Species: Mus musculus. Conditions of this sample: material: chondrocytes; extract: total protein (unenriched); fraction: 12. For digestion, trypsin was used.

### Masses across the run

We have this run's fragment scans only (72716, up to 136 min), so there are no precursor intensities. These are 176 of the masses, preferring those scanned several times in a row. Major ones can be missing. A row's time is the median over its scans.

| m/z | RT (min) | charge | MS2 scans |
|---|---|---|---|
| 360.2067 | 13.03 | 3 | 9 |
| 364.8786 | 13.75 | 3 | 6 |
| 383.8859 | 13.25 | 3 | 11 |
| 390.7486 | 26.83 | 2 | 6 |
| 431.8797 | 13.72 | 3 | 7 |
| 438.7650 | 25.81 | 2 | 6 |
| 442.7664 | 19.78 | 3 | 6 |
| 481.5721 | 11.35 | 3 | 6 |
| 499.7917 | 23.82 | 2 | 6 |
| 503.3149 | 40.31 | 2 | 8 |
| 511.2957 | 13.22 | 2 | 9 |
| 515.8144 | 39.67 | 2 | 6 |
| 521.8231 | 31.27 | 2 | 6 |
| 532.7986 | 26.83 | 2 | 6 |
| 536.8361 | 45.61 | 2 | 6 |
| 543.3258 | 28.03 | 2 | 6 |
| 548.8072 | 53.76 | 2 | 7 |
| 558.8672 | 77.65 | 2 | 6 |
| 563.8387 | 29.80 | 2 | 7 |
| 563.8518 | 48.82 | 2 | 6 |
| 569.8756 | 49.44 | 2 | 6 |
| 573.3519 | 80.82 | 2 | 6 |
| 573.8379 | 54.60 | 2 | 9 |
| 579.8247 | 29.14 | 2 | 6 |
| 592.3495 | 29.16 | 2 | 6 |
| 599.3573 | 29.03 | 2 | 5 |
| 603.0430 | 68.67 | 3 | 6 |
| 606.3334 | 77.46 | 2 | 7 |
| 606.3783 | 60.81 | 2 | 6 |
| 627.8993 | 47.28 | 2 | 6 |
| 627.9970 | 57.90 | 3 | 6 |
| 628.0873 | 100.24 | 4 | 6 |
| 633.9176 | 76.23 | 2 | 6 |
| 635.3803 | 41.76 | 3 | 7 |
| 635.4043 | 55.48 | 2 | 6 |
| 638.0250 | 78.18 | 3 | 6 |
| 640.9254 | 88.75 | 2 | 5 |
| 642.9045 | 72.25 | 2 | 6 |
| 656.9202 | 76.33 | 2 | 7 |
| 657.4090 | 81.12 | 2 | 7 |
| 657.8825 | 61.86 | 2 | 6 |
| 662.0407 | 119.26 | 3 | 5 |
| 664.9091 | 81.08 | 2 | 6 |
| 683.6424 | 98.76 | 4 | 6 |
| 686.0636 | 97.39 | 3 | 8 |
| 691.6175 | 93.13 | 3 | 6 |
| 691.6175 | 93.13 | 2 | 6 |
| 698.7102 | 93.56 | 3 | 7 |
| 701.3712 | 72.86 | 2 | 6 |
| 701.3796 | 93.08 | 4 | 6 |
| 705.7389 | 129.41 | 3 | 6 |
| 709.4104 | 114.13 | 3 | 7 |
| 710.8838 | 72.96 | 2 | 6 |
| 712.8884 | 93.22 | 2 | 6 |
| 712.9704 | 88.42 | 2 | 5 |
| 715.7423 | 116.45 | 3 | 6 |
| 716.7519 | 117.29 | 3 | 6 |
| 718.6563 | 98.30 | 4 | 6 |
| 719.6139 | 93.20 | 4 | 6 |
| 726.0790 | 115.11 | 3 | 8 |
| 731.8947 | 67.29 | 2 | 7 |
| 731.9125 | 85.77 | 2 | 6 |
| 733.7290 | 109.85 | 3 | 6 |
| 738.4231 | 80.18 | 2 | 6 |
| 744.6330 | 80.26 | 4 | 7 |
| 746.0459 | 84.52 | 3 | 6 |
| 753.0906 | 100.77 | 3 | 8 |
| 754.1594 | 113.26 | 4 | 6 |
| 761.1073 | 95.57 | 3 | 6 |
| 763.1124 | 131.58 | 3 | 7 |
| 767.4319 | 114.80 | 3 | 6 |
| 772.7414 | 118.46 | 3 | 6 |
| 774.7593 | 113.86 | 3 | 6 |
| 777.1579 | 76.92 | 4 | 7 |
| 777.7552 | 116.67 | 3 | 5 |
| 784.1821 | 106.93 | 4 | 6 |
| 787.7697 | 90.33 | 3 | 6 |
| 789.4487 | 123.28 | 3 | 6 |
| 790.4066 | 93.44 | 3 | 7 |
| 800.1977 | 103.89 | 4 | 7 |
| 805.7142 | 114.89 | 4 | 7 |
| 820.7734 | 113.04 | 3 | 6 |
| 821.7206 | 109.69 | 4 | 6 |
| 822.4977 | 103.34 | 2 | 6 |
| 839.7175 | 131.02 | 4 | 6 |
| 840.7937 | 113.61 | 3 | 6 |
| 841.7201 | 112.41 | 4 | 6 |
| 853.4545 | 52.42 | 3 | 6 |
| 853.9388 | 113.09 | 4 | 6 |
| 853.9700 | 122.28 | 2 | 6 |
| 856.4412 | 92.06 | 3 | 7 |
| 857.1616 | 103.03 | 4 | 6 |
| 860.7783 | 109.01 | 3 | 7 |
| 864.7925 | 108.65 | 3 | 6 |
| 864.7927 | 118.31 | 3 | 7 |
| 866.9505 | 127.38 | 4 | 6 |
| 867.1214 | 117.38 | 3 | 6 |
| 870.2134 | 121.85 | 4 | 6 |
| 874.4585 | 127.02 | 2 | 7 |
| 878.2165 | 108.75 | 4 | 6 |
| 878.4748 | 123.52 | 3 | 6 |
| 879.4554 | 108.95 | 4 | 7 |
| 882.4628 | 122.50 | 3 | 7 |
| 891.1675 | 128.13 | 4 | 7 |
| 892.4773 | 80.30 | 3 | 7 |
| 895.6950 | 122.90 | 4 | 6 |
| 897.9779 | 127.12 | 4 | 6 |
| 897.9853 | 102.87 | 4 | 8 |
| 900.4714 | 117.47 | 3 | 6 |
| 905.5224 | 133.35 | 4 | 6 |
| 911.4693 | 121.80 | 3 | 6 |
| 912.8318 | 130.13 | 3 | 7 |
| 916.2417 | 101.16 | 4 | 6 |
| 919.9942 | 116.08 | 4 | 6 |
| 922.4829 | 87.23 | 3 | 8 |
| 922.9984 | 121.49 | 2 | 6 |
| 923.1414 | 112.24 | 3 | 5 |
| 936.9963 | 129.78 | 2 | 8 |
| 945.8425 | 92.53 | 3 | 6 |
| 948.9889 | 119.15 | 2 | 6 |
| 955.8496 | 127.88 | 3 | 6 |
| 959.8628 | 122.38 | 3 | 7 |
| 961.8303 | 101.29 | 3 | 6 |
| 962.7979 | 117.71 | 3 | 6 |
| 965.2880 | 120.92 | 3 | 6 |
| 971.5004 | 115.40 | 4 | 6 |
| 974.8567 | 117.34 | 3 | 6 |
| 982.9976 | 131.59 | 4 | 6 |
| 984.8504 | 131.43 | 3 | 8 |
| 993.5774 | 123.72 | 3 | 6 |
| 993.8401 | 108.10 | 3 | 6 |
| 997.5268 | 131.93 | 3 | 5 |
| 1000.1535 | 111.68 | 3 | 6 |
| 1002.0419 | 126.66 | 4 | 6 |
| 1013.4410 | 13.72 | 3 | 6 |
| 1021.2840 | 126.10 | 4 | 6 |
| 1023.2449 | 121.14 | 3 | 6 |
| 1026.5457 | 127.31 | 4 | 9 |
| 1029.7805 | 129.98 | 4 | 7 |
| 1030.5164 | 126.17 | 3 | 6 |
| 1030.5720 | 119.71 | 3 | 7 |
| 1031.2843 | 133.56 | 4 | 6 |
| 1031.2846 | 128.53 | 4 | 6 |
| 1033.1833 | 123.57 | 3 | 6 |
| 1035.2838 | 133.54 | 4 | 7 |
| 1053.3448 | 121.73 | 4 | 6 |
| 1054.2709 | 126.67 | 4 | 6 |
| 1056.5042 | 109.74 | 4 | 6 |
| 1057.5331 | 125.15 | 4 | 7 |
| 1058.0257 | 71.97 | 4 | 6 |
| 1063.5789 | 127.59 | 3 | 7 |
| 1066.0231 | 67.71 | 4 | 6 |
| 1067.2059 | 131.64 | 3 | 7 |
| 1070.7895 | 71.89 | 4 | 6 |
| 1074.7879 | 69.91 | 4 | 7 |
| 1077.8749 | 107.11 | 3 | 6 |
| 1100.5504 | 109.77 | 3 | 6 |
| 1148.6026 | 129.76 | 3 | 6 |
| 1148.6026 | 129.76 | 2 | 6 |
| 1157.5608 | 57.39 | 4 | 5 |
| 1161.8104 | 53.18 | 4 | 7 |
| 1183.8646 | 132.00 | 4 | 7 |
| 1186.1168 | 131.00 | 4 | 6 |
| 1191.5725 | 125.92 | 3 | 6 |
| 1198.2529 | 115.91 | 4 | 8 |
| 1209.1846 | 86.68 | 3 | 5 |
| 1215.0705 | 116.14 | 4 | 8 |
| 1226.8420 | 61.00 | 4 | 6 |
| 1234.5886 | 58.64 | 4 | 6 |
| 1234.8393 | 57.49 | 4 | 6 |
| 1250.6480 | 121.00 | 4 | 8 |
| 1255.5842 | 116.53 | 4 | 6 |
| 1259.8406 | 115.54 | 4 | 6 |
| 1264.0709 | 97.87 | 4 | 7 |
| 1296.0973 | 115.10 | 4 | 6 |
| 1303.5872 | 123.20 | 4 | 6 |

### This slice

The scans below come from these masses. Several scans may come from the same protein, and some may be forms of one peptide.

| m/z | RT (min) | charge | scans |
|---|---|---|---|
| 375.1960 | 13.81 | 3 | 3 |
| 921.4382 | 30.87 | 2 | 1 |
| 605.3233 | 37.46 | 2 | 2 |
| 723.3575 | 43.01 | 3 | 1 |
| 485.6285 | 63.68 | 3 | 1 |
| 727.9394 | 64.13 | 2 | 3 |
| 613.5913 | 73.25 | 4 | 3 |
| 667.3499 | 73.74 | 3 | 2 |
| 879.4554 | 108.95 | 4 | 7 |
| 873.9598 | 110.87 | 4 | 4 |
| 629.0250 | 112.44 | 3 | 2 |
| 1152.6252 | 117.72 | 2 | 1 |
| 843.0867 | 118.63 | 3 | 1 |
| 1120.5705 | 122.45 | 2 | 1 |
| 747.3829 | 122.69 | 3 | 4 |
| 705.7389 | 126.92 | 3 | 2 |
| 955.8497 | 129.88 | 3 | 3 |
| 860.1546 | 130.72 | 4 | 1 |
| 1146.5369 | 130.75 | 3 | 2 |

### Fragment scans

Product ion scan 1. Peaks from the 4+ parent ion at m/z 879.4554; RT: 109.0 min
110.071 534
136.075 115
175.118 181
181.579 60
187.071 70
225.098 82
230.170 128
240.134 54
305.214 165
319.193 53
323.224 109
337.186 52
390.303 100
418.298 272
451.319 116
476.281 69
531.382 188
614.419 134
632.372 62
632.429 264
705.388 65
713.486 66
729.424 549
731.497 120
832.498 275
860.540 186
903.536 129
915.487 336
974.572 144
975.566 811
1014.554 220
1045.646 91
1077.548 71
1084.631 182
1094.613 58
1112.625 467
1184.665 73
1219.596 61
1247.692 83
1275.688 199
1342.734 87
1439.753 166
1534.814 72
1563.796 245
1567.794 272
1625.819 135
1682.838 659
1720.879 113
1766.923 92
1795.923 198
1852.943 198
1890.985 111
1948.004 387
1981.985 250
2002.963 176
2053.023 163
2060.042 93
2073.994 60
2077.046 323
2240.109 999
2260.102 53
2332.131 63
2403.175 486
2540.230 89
Peak assignments: y23 (2240.109); b6 (975.566); y7 (729.424); Imm-H (110.071); y24 (2403.175); b7 (1112.625); y21 (1948.004); y9 (915.487); y22 (2077.046); b1 (418.298); b10 (1567.794); b3 (632.429); y10 (1014.554); b8 (1275.688); b2 (531.382); b5 (860.540); a7 (1084.631); y1 (175.118); b15 (2002.963); cleaved tag (305.214); b3-H2O (614.419); b4 (731.497); Imm-Y (136.075); y18 (1720.879); y20 (1890.985); a1 (390.303); y25 (2540.230); y14 (1342.734); a8 (1247.692); y12 (1184.665); int. EG (187.071); y4 (476.281); b4-H2O (713.486); y6 (632.372); b16 (2073.994); b7-H2O (1094.613); b18 (2260.102)
Leading candidate: [TMTpro]-ILTVEDHYYEGGIGEAVSAAVVGEPGVTVTR, carrying a sodium ion in place of a proton (+21.982 Da) at an undetermined site, 0.90
Protein: Transketolase (Tkt, P40142)

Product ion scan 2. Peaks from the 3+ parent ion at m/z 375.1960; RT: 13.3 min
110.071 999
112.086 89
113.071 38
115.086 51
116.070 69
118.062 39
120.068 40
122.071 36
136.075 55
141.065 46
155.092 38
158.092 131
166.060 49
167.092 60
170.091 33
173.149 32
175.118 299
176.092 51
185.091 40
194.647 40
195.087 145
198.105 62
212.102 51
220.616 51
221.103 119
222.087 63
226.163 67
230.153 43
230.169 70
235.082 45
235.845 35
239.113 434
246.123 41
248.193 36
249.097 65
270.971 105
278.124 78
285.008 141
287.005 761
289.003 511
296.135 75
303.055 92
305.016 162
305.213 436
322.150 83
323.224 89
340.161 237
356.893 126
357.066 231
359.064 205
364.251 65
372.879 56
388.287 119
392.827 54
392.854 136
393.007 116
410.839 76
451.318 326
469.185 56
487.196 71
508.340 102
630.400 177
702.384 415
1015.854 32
Peak assignments: Imm-H (110.071); cleaved tag (305.213); b2 (239.113); y1 (451.318); b3 (340.161); b2-H2O (221.103); y2 (508.340); b3-H2O (322.150); b4 (487.196); y1²⁺ (226.163); b4-H2O (469.185)
Leading candidate: THTM[Oxidation]EGK[TMTpro], 0.99
Protein: Kinesin-1 heavy chain (Kif5b, Q61768) (or a close relative)

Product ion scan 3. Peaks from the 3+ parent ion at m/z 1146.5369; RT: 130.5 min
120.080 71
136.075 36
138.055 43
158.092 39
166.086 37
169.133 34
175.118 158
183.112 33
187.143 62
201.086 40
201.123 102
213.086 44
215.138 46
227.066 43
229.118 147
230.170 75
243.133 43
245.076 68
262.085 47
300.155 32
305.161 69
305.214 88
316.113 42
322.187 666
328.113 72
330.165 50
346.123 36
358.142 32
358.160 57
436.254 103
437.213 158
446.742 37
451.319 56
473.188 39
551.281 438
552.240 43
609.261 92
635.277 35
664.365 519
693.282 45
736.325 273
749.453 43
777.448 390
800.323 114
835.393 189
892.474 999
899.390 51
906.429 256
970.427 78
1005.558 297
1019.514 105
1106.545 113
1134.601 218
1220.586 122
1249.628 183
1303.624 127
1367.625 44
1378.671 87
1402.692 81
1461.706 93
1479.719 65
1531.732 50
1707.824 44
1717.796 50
Peak assignments: b5 (892.474); y2 (322.187); b3 (664.365); b2 (551.281); b4 (777.448); b6 (1005.558); y6-CH4SO (736.325); y8-CH4SO (906.429); b7 (1134.601); y7-CH4SO (835.393); b8 (1249.628); y1 (175.118); y3 (437.213); int. DL (229.118); y11-CH4SO (1220.586); y6 (800.323); y10-CH4SO (1106.545); y9-CH4SO (1019.514); b1 (436.254); int. SL (201.123); b10-H2O (1461.706); cleaved tag (305.214); b9 (1378.671); y8 (970.427); int. DET-H2O (328.113); Imm-F (120.080); y2-NH3 (305.161); int. ED (245.076); b10 (1479.719); int. TI-CO (187.143); int. DLE (358.160); y7 (899.390); int. TID (330.165); int. M[Oxidation]N (262.085); int. TI (215.138); y12-CH4SO (1367.625); b12 (1707.824); a4 (749.453); int. LE (243.133); int. ED-H2O (227.066); y4 (552.240); int. DAE (316.113); int. AE (201.086); int. DLED (473.188); y1-NH3 (158.092); int. DET (346.123); y5-CH4SO (635.277); int. SL-H2O (183.112); int. IDA (300.155)
Leading candidate: [TMTpro]-MDLIDLEDETIDAEVM[Oxidation]NSLAVTM[Oxidation]DDFR, 0.99
Protein: Transitional endoplasmic reticulum ATPase (Vcp, Q01853)

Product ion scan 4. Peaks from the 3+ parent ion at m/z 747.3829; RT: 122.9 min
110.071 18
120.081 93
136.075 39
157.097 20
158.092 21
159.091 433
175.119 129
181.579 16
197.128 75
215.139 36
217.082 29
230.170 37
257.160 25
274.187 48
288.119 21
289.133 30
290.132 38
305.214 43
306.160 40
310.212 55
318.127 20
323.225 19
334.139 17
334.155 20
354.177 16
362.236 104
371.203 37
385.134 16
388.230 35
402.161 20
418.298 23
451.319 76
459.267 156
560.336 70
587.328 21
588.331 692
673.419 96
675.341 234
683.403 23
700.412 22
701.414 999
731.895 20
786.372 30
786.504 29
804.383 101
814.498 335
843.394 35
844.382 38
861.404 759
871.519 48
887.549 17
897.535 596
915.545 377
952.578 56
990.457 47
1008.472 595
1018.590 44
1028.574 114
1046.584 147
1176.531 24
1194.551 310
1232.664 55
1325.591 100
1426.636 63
Peak assignments: b4 (701.414); y8 (861.404); b3 (588.331); b6-H2O (897.535); y9 (1008.472); Imm-W (159.091); b6 (915.545); b5 (814.498); y10 (1194.551); y6 (675.341); y4 (459.267); b7 (1046.584); y1 (175.119); b7-H2O (1028.574); b1 (362.236); y7 (804.383); y11 (1325.591); a4 (673.419); Imm-F (120.081); int. LT-H2O (197.128); a3 (560.336); y12 (1426.636); b8 (1232.664); y2 (274.187); y9-H2O (990.457); a7 (1018.590); cleaved tag (305.214); int. WF-CO (306.160); int. MW-CO (290.132); y8-NH3 (844.382); y3-NH3 (371.203); int. LT (215.139); y8-H2O (843.394); y3 (388.230); y7-H2O (786.372); int. ES (217.082); a5 (786.504); y2-NH3 (257.160); y10-H2O (1176.531); b4-H2O (683.403); int. SEA (288.119); y1-NH3 (158.092); int. WF (334.155); int. MW (318.127); int. SEAN (402.161); a6 (887.549); int. FGE (334.139)
Leading candidate: [TMTpro]-GPELLTMWFGESEANVR, 0.99
Protein: Transitional endoplasmic reticulum ATPase (Vcp, Q01853)

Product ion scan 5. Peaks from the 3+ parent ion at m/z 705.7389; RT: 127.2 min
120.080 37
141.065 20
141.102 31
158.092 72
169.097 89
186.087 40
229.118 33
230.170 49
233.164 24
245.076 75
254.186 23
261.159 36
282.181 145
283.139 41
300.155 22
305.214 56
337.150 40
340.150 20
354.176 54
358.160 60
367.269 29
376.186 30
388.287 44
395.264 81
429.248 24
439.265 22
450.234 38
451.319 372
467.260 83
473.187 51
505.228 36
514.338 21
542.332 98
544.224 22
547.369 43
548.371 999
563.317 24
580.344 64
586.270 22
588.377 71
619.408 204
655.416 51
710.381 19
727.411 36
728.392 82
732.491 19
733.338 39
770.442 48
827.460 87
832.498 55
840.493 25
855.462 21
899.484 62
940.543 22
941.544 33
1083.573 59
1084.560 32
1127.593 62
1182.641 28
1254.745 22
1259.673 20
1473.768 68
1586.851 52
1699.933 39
Peak assignments: y2 (548.371); y1 (451.319); y3 (619.408); int. PAI (282.181); int. PAIIF (542.332); int. AP (169.097); b5 (467.260); int. PAII (395.264); int. DE (245.076); a2 (158.092); b6 (580.344); int. IDE (358.160); cleaved tag (305.214); b4 (354.176); int. PAIIFI (655.416); int. DELD (473.187); b3 (283.139); b4-NH3 (337.150); b2 (186.087); b5-NH3 (450.234); Imm-F (120.080); b7 (727.411); int. FIDE (505.228); int. IF (261.159); int. ID (229.118); b10 (1084.560); int. AP-CO (141.102); int. FID (376.186); b8 (840.493); int. IF-CO (233.164); b6-NH3 (563.317); int. LDA (300.155); a5 (439.265); int. IDE-H2O (340.150); b7-NH3 (710.381); y4 (732.491)
Leading candidate: NAPAIIFIDELDAIAPK[TMTpro], 0.99
Protein: Transitional endoplasmic reticulum ATPase (Vcp, Q01853)

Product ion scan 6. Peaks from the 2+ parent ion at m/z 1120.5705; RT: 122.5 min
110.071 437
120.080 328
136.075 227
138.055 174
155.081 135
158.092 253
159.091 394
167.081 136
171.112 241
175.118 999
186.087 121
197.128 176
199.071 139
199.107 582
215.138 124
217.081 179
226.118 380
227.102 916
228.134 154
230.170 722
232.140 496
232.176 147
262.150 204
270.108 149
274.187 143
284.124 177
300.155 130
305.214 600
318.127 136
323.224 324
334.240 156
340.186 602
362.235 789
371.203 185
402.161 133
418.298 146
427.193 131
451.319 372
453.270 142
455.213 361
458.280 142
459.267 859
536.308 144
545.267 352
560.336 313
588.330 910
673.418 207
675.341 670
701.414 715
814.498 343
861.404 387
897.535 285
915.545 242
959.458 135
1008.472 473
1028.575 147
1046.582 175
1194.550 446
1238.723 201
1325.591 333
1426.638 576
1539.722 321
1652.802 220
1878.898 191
Same neutral mass as scan 4, in a different charge state and at about the same time. Shared peaks include that scan's y2, y4, y6, y8, y9, y10, y11 and y12.
Peak assignments: y1 (175.118); int. PE (227.102); b3 (588.330); y4 (459.267); b1 (362.235); b4 (701.414); y6 (675.341); int. PEL (340.186); cleaved tag (305.214); int. PE-CO (199.107); y12 (1426.638); y9 (1008.472); y10 (1194.550); Imm-W (159.091); y8 (861.404); b5 (814.498); y11 (1325.591); Imm-F (120.080); y13 (1539.722); a3 (560.336); b6-H2O (897.535); y1-NH3 (158.092); b6 (915.545); a4 (673.418); y16 (1878.898); y3-NH3 (371.203); int. ES (217.081); int. LT-H2O (197.128); b7 (1046.582); a1 (334.240); b7-H2O (1028.575); y2 (274.187); int. PELL (453.270); int. ES-H2O (199.071); int. MW (318.127); int. SEAN (402.161); int. LT (215.138); int. AN (186.087)
Leading candidate: [TMTpro]-GPELLTMWFGESEANVR, 0.99
Protein: Transitional endoplasmic reticulum ATPase (Vcp, Q01853)

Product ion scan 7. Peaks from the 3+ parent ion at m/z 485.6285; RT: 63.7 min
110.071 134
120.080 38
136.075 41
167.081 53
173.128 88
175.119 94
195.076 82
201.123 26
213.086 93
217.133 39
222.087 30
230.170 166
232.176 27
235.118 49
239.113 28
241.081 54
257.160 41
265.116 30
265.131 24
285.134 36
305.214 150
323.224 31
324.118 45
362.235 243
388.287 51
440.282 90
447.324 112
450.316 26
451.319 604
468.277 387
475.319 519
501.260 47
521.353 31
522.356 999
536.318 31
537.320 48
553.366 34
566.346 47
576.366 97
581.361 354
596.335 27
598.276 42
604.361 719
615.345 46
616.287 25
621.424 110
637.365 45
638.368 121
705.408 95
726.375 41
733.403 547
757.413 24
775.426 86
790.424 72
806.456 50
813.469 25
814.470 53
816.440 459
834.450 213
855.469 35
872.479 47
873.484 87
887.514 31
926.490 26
Peak assignments: y2 (522.356); b3 (604.361); y1 (451.319); b4 (733.403); b2 (475.319); b5-H2O (816.440); b1 (362.235); b5 (834.450); cleaved tag (305.214); a2 (447.324); y3 (621.424); a3 (576.366); a4 (705.408); int. TV-CO (173.128); a5 (806.456); int. TV (201.123)
Leading candidate: [TMTpro]-GLEETVAK[TMTpro], 0.99
Protein: Kinesin-1 heavy chain (Kif5b, Q61768)

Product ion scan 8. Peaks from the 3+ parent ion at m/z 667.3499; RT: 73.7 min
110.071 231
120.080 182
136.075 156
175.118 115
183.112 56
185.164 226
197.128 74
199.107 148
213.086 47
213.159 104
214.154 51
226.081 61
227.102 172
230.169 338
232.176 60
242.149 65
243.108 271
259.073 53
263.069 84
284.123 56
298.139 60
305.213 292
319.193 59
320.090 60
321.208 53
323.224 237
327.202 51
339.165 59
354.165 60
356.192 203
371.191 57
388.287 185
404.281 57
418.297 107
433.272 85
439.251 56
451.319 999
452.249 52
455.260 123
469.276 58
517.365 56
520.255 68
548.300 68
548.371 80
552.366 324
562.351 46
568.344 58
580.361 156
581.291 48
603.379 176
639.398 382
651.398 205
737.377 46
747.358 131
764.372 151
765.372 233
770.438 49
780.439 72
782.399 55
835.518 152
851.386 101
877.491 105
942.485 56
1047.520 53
Peak assignments: y1 (451.319); y3 (639.398); y2 (552.366); cleaved tag (305.213); a2 (185.164); int. INQ (356.192); b4 (455.260); b2 (213.159); int. M[Oxidation]DG (320.090); b5 (568.344); int. INQI (469.276); y6 (942.485); b3 (327.202); y4 (770.438)
Leading candidate: VINQILTEM[Oxidation]DGMSTK[TMTpro], 0.98
Protein: Transitional endoplasmic reticulum ATPase (Vcp, Q01853)

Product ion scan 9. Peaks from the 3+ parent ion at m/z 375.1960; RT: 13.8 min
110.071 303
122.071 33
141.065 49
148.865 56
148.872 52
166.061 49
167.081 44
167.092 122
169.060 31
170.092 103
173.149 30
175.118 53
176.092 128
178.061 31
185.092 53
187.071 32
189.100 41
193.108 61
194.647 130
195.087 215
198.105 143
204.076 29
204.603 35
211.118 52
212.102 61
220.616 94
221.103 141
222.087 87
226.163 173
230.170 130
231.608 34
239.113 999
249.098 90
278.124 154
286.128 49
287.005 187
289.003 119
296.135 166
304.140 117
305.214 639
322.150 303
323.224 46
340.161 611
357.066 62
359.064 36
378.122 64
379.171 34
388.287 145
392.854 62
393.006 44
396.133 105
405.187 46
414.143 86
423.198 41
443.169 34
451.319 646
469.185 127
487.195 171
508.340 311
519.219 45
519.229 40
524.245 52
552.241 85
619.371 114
The same precursor as scan 2. Recurring here: scan 2's b2, b3, b4, y1, y1²⁺ and y2.
Peak assignments: b2 (239.113); y1 (451.319); cleaved tag (305.214); b3 (340.161); y2 (508.340); Imm-H (110.071); b3-H2O (322.150); y1²⁺ (226.163); b4 (487.195); b2-H2O (221.103); b4-H2O (469.185); y3-H2O (619.371); b5-CH4SO (552.241); a2 (211.118); b4-CH4SO (423.198); int. EG (187.071); int. EG-H2O (169.060)
Leading candidate: THTM[Oxidation]EGK[TMTpro], 0.98
Protein: Kinesin-1 heavy chain (Kif5b, Q61768) (or a close relative)

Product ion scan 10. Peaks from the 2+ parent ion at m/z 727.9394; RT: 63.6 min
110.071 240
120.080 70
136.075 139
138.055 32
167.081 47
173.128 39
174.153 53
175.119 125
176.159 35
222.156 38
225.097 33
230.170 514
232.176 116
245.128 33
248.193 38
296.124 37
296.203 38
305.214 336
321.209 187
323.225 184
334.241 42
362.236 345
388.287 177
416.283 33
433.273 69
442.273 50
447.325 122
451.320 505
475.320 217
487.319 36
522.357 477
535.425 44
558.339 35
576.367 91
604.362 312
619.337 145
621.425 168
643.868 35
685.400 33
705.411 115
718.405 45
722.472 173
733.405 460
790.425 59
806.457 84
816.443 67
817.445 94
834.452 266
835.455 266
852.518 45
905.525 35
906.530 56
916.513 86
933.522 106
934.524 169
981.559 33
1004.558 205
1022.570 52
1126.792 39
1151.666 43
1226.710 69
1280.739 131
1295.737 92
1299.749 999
Same neutral mass as scan 7, in a different charge state and at about the same time. Recurring here: scan 7's b1, b2, b3, b4, b5, y1, y2 and y3.
Peak assignments: y1 (451.320); y2 (522.357); b4 (733.405); b1 (362.236); cleaved tag (305.214); b3 (604.362); b5 isotope (835.455); b5 (834.452); b2 (475.320); b7 (1004.558); y4 (722.472); y3 (621.425); a2 (447.325); a4 (705.411); b6 (933.522); a3 (576.367); a5 (806.457); b5-H2O (816.443); a1 (334.241); a6 (905.525)
Leading candidate: [TMTpro]-GLEETVAK[TMTpro], 0.99
Protein: Kinesin-1 heavy chain (Kif5b, Q61768)

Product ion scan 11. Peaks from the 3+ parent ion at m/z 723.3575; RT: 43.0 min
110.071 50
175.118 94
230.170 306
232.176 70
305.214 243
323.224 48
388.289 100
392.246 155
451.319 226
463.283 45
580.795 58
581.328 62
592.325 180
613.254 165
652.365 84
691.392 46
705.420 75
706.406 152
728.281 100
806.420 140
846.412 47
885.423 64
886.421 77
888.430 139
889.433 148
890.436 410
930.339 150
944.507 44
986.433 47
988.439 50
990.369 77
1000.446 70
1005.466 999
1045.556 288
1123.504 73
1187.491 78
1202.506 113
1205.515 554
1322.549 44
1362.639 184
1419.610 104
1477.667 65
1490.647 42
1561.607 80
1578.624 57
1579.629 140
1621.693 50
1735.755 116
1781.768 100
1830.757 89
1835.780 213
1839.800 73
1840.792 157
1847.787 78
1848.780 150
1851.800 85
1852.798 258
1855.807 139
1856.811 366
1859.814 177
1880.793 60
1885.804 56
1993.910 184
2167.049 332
Peak assignments: nothing assigned
Leading candidate: no confident match

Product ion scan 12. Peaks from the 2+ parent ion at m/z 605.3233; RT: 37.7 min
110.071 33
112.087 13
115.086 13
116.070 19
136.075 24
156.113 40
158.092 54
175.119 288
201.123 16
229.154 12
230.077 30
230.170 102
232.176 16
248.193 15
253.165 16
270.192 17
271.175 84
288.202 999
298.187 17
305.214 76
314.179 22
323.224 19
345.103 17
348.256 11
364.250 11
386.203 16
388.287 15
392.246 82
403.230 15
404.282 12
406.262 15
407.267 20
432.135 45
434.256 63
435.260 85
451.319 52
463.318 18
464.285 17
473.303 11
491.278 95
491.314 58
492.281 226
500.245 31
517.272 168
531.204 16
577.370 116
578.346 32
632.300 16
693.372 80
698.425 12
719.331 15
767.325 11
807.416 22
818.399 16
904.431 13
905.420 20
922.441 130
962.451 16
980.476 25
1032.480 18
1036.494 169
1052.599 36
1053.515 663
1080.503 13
Peak assignments: y2 (288.202); y1 (175.119); y4 (517.272); b6 (922.441); y2-NH3 (271.175); b1 (392.246); b4 (693.372); cleaved tag (305.214); b2 (491.314); y1-NH3 (158.092); int. SDND (432.135); b3 (578.346); y4-NH3 (500.245); int. DN (230.077); b5 (807.416); b6-NH3 (905.420); a2 (463.318); y2-H2O (270.192); int. DND (345.103); y7 (818.399); y5 (632.300); y3-NH3 (386.203); y6 (719.331); y3 (403.230); Imm-R-NH3 (112.087); b6-H2O (904.431); a1 (364.250); b2-H2O (473.303)
Leading candidate: [TMTpro]-SVSDNDIR, 0.99
Protein: Transitional endoplasmic reticulum ATPase (Vcp, Q01853)

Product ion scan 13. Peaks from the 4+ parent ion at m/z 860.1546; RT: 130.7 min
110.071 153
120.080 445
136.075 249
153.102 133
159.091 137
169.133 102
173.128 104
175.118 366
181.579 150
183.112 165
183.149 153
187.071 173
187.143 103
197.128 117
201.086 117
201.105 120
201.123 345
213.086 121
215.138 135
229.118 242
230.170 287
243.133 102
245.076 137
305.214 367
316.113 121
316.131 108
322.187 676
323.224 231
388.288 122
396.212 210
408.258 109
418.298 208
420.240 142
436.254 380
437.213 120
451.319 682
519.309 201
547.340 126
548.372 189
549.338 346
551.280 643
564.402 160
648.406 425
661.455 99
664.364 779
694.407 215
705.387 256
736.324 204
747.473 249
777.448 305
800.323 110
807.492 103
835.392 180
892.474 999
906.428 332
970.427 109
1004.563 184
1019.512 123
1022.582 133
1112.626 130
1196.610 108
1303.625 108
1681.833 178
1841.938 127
The same neutral mass as scan 3, at another charge and at about the same time. Shared peaks include scan 3's b3, b4, b5, y1, y2, y3, y6 and y8.
Peak assignments: b5 (892.474); b3 (664.364); y2 (322.187); b2 (551.280); Imm-F (120.080); b1 (436.254); cleaved tag (305.214); y1 (175.118); y8-CH4SO (906.428); b4 (777.448); y6-CH4SO (736.324); y7-CH4SO (835.392); y9-CH4SO (1019.512); int. DAE (316.113); y3 (437.213); y6 (800.323); a1 (408.258); y8 (970.427)
Leading candidate: [TMTpro]-MDLIDLEDETIDAEVM[Oxidation]NSLAVTM[Oxidation]DDFR, 0.90
Protein: Transitional endoplasmic reticulum ATPase (Vcp, Q01853)

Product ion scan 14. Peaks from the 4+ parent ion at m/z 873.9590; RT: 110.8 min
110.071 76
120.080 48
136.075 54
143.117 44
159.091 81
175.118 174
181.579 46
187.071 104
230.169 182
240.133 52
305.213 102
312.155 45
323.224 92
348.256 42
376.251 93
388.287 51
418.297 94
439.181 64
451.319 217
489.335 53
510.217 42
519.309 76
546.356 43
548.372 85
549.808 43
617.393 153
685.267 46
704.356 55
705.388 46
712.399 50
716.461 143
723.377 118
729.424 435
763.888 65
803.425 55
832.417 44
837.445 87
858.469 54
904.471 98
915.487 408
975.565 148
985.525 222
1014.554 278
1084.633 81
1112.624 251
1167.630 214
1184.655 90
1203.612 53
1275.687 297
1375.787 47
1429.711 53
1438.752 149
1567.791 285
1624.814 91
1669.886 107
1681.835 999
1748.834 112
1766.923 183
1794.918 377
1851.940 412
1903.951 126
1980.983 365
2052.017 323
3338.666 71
Relative to scan 1, the neutral mass is about 21.99 Da lighter. The peaks in common include that scan's b7, b8, b10, y1, y7, y9, y10 and y12. Moved by the same mass: that scan's b15 to 1980.983, b16 to 2052.017.
Peak assignments: b12 (1681.835); y7 (729.424); b14 (1851.940); y9 (915.487); b13 (1794.918); b15 (1980.983); b16 (2052.017); b8 (1275.687); b10 (1567.791); y10 (1014.554); b7 (1112.624); y12-NH3 (1167.630); a13 (1766.923); y1 (175.118); b9 (1438.752); b6 (975.565); int. EG (187.071); cleaved tag (305.213); b1 (418.297); b11 (1624.814); y12 (1184.655); a7 (1084.633); Imm-H (110.071); y8 (858.469); Imm-Y (136.075); y7-NH3 (712.399); b12-H2O²⁺ (832.417)
Leading candidate: [TMTpro]-ILTVEDHYYEGGIGEAVSAAVVGEPGVTVTR, 0.99
Protein: Transketolase (Tkt, P40142)

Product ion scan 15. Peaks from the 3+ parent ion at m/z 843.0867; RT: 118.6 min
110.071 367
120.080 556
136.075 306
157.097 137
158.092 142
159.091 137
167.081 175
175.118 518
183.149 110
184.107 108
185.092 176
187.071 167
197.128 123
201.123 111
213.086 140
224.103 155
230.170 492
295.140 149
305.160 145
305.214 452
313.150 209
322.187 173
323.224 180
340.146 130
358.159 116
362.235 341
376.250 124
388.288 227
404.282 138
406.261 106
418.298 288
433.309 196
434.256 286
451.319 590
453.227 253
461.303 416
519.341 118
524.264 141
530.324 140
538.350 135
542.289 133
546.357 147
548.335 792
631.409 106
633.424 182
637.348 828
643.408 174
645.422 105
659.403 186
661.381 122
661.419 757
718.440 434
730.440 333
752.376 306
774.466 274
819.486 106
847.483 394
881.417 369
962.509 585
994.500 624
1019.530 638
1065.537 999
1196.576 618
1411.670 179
Peak assignments: y9 (1065.537); y5 (637.348); b3 (548.335); b4 (661.419); b8 (1019.530); y8 (994.500); y10 (1196.576); b7 (962.509); Imm-F (120.080); y1 (175.118); cleaved tag (305.214); b5 (718.440); b2 (461.303); b6 (847.483); y7 (881.417); b1 (362.235); y6 (752.376); y3 (453.227); int. PSQ (313.150); a2 (433.309); a4 (633.424); y12 (1411.670); int. PS (185.092); int. PS-H2O (167.081); b4-H2O (643.408); y2 (322.187); int. GE (187.071); int. PSQ-H2O (295.140); y2-NH3 (305.160); y1-NH3 (158.092); y4 (524.264); b3-H2O (530.324); int. PS-CO (157.097); int. LED (358.159); int. SI (201.123); a6 (819.486)
Leading candidate: [TMTpro]-GVSIGEDGPSQMALEDLAMFR, 0.99
Protein: Transketolase (Tkt, P40142)

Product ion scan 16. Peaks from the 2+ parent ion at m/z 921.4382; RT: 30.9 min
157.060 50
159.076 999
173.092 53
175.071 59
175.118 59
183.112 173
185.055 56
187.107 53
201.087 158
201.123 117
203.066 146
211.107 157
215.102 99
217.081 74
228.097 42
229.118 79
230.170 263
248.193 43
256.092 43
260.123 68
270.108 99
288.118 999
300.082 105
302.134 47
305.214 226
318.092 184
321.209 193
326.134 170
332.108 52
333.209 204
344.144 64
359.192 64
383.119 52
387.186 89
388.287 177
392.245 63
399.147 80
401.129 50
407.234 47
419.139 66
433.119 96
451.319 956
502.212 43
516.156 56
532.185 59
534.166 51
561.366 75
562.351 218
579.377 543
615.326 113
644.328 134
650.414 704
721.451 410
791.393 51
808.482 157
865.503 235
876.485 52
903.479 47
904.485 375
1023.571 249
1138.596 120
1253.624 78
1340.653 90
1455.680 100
Peak assignments: b2 (159.076); b3 (288.118); y1 (451.319); y3 (650.414); y2 (579.377); y4 (721.451); y8 (1023.571); y6 (865.503); cleaved tag (305.214); y2-NH3 (562.351); int. DSD (318.092); int. EVD-H2O (326.134); int. AE (201.087); int. EV-H2O (211.107); y5 (808.482); int. DS (203.066); y9 (1138.596); int. EV-CO (201.123); int. DSD-H2O (300.082); y12 (1455.680); int. VD (215.102); b3-H2O (270.108); int. DSDD (433.119); y11 (1340.653); b4 (387.186); int. EV (229.118); y10 (1253.624); y2-H2O (561.366); int. DT (217.081); a3 (260.123); int. SDDT (419.139); int. EVD (344.144); a4 (359.192); int. DS-CO (175.071); int. DS-H2O (185.055); int. VD-CO (187.107); int. AE-CO (173.092); int. DDT (332.108); int. VDS (302.134); b5 (502.212)
Leading candidate: SAEVDSDDTGGSAAQK[TMTpro], 0.99
Protein: Kinesin-1 heavy chain (Kif5b, Q61768)

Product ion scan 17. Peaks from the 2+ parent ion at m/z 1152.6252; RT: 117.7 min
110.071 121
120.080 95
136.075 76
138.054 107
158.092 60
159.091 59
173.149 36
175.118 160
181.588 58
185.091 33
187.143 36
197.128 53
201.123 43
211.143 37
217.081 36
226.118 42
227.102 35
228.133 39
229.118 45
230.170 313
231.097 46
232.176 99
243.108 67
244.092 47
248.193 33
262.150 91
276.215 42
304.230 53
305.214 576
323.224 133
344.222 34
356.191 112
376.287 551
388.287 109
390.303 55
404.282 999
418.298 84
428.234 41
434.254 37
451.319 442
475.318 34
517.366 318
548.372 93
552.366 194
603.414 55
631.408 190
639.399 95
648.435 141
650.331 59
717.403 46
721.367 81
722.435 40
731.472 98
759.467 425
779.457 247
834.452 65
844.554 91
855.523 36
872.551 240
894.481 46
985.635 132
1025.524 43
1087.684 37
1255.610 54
Compared with scan 8, this peptide measures about 304.21 Da heavier. Recurring here: scan 8's y1, y2 and y3. Shifted by that mass: scan 8's b2 to 517.366, b3 to 631.408, b4 to 759.467, b5 to 872.551.
Peak assignments: b1 (404.282); cleaved tag (305.214); a1 (376.287); y1 (451.319); b4 (759.467); b2 (517.366); b5 (872.551); y2 (552.366); b3 (631.408); b6 (985.635); int. INQ (356.191); a4 (731.472); y3 (639.399); a5 (844.554); int. NQ (243.108); a3 (603.414); y9-CH4SO (1255.610); int. TE (231.097); y7-CH4SO (1025.524); int. IN (228.133); b5-NH3 (855.523)
Leading candidate: [TMTpro]-VINQILTEM[Oxidation]DGMSTK[TMTpro], 0.70 or [TMTpro]-VINQILTEMDGM[Oxidation]STK[TMTpro], 0.30
The site of the modification is ambiguous.
Protein: Transitional endoplasmic reticulum ATPase (Vcp, Q01853)

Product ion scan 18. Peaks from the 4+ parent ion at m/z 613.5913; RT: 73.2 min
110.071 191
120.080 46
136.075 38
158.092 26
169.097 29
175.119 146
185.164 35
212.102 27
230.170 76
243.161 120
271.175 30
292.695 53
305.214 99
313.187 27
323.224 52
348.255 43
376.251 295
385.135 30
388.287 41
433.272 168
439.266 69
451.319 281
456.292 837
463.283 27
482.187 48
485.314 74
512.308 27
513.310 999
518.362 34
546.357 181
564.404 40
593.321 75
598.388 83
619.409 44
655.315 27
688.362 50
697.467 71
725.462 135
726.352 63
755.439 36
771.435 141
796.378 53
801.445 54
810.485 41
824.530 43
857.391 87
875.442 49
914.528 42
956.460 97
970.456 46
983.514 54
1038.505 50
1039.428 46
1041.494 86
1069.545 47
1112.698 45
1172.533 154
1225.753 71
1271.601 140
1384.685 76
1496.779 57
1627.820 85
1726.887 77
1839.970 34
Peak assignments: b2 (513.310); y4 (456.292); b1 (376.251); Imm-H (110.071); y1 (175.119); y7 (771.435); b4 (725.462); cleaved tag (305.214); y15 (1627.820); y16 (1726.887); a2 (485.314); a4 (697.467); y4-NH3 (439.266); y14 (1496.779); y9 (983.514); b5 (824.530); a1 (348.255); y17 (1839.970); y2-NH3 (271.175); int. PA (169.097); y1-NH3 (158.092)
Leading candidate: [TMTpro]-AHVIVMAATNRPN[Deamidated]SIDPALR, 0.95
Protein: Transitional endoplasmic reticulum ATPase (Vcp, Q01853)

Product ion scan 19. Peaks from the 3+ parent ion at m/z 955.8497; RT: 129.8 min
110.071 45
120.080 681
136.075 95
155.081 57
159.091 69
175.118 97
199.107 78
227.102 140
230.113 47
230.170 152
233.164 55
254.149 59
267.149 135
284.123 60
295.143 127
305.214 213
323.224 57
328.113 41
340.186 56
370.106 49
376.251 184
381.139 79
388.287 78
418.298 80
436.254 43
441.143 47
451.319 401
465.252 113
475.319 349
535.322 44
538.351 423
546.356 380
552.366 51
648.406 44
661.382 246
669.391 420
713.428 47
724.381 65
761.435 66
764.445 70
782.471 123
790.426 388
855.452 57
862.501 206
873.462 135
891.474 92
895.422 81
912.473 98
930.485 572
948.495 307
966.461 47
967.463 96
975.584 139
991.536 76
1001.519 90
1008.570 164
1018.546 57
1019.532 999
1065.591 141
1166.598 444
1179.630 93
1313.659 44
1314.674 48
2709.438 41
Peak assignments: b8 (1019.532); Imm-F (120.080); b7-H2O (930.485); b9 (1166.598); y2 (538.351); y3 (669.391); y1 (451.319); b5 (790.426); b3 (546.356); b2 (475.319); b7 (948.495); b4 (661.382); cleaved tag (305.214); b1 (376.251); y6 (1008.570); y7 (1065.591); int. PE (227.102); int. FF-CO (267.149); b6-H2O (873.462); int. FF (295.143); y4 (782.471); y8 (1179.630); b6 (891.474); b8-H2O (1001.519); int. PE-CO (199.107); y6-NH3 (991.536); int. GPE (284.123); int. GP (155.081); int. PEI (340.186); b10 isotope (1314.674); int. TGA (230.113); b10 (1313.659)
Leading candidate: [TMTpro]-AVAN[Deamidated]ETGAFFFLINGPEIMSK[TMTpro], 0.99
Protein: Transitional endoplasmic reticulum ATPase (Vcp, Q01853)

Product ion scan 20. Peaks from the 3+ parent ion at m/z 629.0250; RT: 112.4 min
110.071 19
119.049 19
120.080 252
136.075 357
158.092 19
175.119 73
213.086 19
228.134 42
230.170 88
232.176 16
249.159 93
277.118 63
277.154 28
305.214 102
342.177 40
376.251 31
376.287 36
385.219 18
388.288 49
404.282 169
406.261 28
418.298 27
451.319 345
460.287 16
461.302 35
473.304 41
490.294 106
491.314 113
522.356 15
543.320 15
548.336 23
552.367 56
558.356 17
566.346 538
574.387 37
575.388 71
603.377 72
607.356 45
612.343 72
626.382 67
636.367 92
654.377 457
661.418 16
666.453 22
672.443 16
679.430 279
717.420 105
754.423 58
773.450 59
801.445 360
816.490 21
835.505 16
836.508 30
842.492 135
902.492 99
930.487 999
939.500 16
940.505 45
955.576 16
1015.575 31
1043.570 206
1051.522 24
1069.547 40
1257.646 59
Peak assignments: b5 (930.487); y2 (566.346); b3 (654.377); b4 (801.445); Imm-Y (136.075); y1 (451.319); y3 (679.430); Imm-F (120.080); b6 (1043.570); b1 (404.282); y4 (842.492); b2 (491.314); cleaved tag (305.214); a5 (902.492); int. IY-CO (249.159); b3-H2O (636.367); a3 (626.382); int. FE (277.118); a4 (773.450); b2-H2O (473.304); a1 (376.287); a6 (1015.575); int. IY (277.154); y2-H2O (548.336); y5 (955.576); y3-H2O (661.418)
Leading candidate: [TMTpro]-VSYFEIYLDK[TMTpro], 0.99
Protein: Kinesin-1 heavy chain (Kif5b, Q61768) (or a close relative)

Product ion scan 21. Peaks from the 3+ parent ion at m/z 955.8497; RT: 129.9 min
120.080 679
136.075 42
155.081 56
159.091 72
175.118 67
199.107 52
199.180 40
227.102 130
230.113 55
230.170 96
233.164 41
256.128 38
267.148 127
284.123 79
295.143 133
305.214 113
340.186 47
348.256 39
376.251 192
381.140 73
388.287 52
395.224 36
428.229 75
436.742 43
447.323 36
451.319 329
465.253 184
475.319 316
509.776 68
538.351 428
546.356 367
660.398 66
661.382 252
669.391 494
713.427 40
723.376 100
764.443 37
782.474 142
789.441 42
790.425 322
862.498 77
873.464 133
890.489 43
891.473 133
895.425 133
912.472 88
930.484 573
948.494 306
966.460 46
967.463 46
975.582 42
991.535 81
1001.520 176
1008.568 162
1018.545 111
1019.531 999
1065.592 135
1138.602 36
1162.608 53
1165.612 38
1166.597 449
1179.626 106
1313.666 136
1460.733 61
The same precursor as scan 19 and at about the same time. Recurring here: scan 19's b10, y1, y2, y3, y4, y6, y7 and y8.
Peak assignments: b8 (1019.531); Imm-F (120.080); b7-H2O (930.484); y3 (669.391); b9 (1166.597); y2 (538.351); b3 (546.356); y1 (451.319); b5 (790.425); b2 (475.319); b7 (948.494); b4 (661.382); b1 (376.251); b8-H2O (1001.520); y6 (1008.568); y4 (782.474); b10 (1313.666); y7 (1065.592); b6 (891.473); int. FF (295.143); b6-H2O (873.464); int. PE (227.102); int. FF-CO (267.148); cleaved tag (305.214); y8 (1179.626); y6-NH3 (991.535); int. GPE (284.123); b11 (1460.733); int. GP (155.081); int. TGA (230.113); y8-NH3 (1162.608); int. PE-CO (199.107); int. PEI (340.186); a1 (348.256); a2 (447.323); a9 (1138.602)
Leading candidate: [TMTpro]-AVAN[Deamidated]ETGAFFFLINGPEIMSK[TMTpro], 0.95
Protein: Transitional endoplasmic reticulum ATPase (Vcp, Q01853)

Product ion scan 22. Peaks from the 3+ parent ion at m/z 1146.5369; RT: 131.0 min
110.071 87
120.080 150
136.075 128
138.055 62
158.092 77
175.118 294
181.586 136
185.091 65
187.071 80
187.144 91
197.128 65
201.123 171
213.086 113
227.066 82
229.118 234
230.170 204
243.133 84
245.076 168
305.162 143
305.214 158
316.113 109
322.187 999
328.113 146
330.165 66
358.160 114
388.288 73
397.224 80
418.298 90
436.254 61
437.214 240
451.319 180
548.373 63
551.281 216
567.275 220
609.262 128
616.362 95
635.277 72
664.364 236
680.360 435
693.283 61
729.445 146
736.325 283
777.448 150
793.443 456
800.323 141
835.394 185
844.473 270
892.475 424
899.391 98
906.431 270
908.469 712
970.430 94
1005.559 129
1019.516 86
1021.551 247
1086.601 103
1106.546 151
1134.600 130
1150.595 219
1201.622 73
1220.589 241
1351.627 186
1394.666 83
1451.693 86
The same precursor as scan 3. A modification may sit on another residue here, which would move the fragments between the two sites. Recurring here: that scan's y1, y2, y3, y6, y7 and y8.
Peak assignments: y2 (322.187); b5 (908.469); b4 (793.443); b3 (680.360); y1 (175.118); y6-CH4SO (736.325); b5-CH4SO (844.473); y8-CH4SO (906.431); b6 (1021.551); y11-CH4SO (1220.589); y3 (437.214); int. DL (229.118); b2 (567.275); b7 (1150.595); y12-CH4SO (1351.627); y7-CH4SO (835.394); int. SL (201.123); int. ED (245.076); cleaved tag (305.214); y10-CH4SO (1106.546); Imm-F (120.080); b4-CH4SO (729.445); y2-NH3 (305.162); y6 (800.323); int. DLE (358.160); int. DAE (316.113); b7-CH4SO (1086.601); y7 (899.391); b3-CH4SO (616.362); y8 (970.430); y9-CH4SO (1019.516); int. LE (243.133); b9 (1394.666); int. ED-H2O (227.066); int. DA (187.071); y1-NH3 (158.092); b8-CH4SO (1201.622); y5-CH4SO (635.277); int. TID (330.165)
Leading candidate: [TMTpro]-M[Oxidation]DLIDLEDETIDAEVMNSLAVTM[Oxidation]DDFR, 0.80 or [TMTpro]-MDLIDLEDETIDAEVM[Oxidation]NSLAVTM[Oxidation]DDFR, 0.20
The site of the modification is ambiguous.
Protein: Transitional endoplasmic reticulum ATPase (Vcp, Q01853)

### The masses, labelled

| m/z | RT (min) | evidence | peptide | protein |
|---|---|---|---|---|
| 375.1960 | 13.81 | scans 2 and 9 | THTM[Oxidation]EGK[TMTpro] | Kif5b (or a close relative) |
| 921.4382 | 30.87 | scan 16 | SAEVDSDDTGGSAAQK[TMTpro] | Kif5b |
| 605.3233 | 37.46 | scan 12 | [TMTpro]-SVSDNDIR | Vcp |
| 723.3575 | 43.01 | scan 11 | unassigned | - |
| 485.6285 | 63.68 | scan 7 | [TMTpro]-GLEETVAK[TMTpro] | Kif5b |
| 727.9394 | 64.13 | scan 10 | [TMTpro]-GLEETVAK[TMTpro] | Kif5b |
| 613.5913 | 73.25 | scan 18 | [TMTpro]-AHVIVMAATNRPN[Deamidated]SIDPALR | Vcp |
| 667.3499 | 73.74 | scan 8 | VINQILTEM[Oxidation]DGMSTK[TMTpro] | Vcp |
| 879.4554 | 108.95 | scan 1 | [TMTpro]-ILTVEDHYYEGGIGEAVSAAVVGEPGVTVTR, carrying a sodium ion in place of a proton (+21.982 Da) at an undetermined site | Tkt |
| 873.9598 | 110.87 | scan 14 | [TMTpro]-ILTVEDHYYEGGIGEAVSAAVVGEPGVTVTR | Tkt |
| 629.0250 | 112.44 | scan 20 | [TMTpro]-VSYFEIYLDK[TMTpro] | Kif5b (or a close relative) |
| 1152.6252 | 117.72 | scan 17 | [TMTpro]-VINQILTEM[Oxidation]DGMSTK[TMTpro] (site uncertain) | Vcp |
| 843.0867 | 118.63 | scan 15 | [TMTpro]-GVSIGEDGPSQMALEDLAMFR | Tkt |
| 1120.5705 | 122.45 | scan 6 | [TMTpro]-GPELLTMWFGESEANVR | Vcp |
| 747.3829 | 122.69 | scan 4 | [TMTpro]-GPELLTMWFGESEANVR | Vcp |
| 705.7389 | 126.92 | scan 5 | NAPAIIFIDELDAIAPK[TMTpro] | Vcp |
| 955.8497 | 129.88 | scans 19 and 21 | [TMTpro]-AVAN[Deamidated]ETGAFFFLINGPEIMSK[TMTpro] | Vcp |
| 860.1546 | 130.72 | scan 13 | [TMTpro]-MDLIDLEDETIDAEVM[Oxidation]NSLAVTM[Oxidation]DDFR | Vcp |
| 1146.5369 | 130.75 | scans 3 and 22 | [TMTpro]-MDLIDLEDETIDAEVM[Oxidation]NSLAVTM[Oxidation]DDFR | Vcp |

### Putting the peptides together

- Scans 1, 14 and 15: 2 peptides of Transketolase (Tkt, P40142). These scans cover residues 418-438 and 556-586 of its 623 residues.
- Scans 2, 7, 9, 10, 16 and 20: 4 peptides of Kinesin-1 heavy chain (Kif5b, Q61768). These scans cover residues 92-98, 132-141, 784-791 and 814-829 of its 963 residues. 2 of the peptides could also come from a close relative.
- Scans 3, 4, 5, 6, 8, 12, 13, 17, 18, 19, 21 and 22: 7 peptides of Transitional endoplasmic reticulum ATPase (Vcp, Q01853). These scans cover residues 257-277, 296-312, 339-358, 427-453, 544-560, 600-614 and 746-753 of its 806 residues.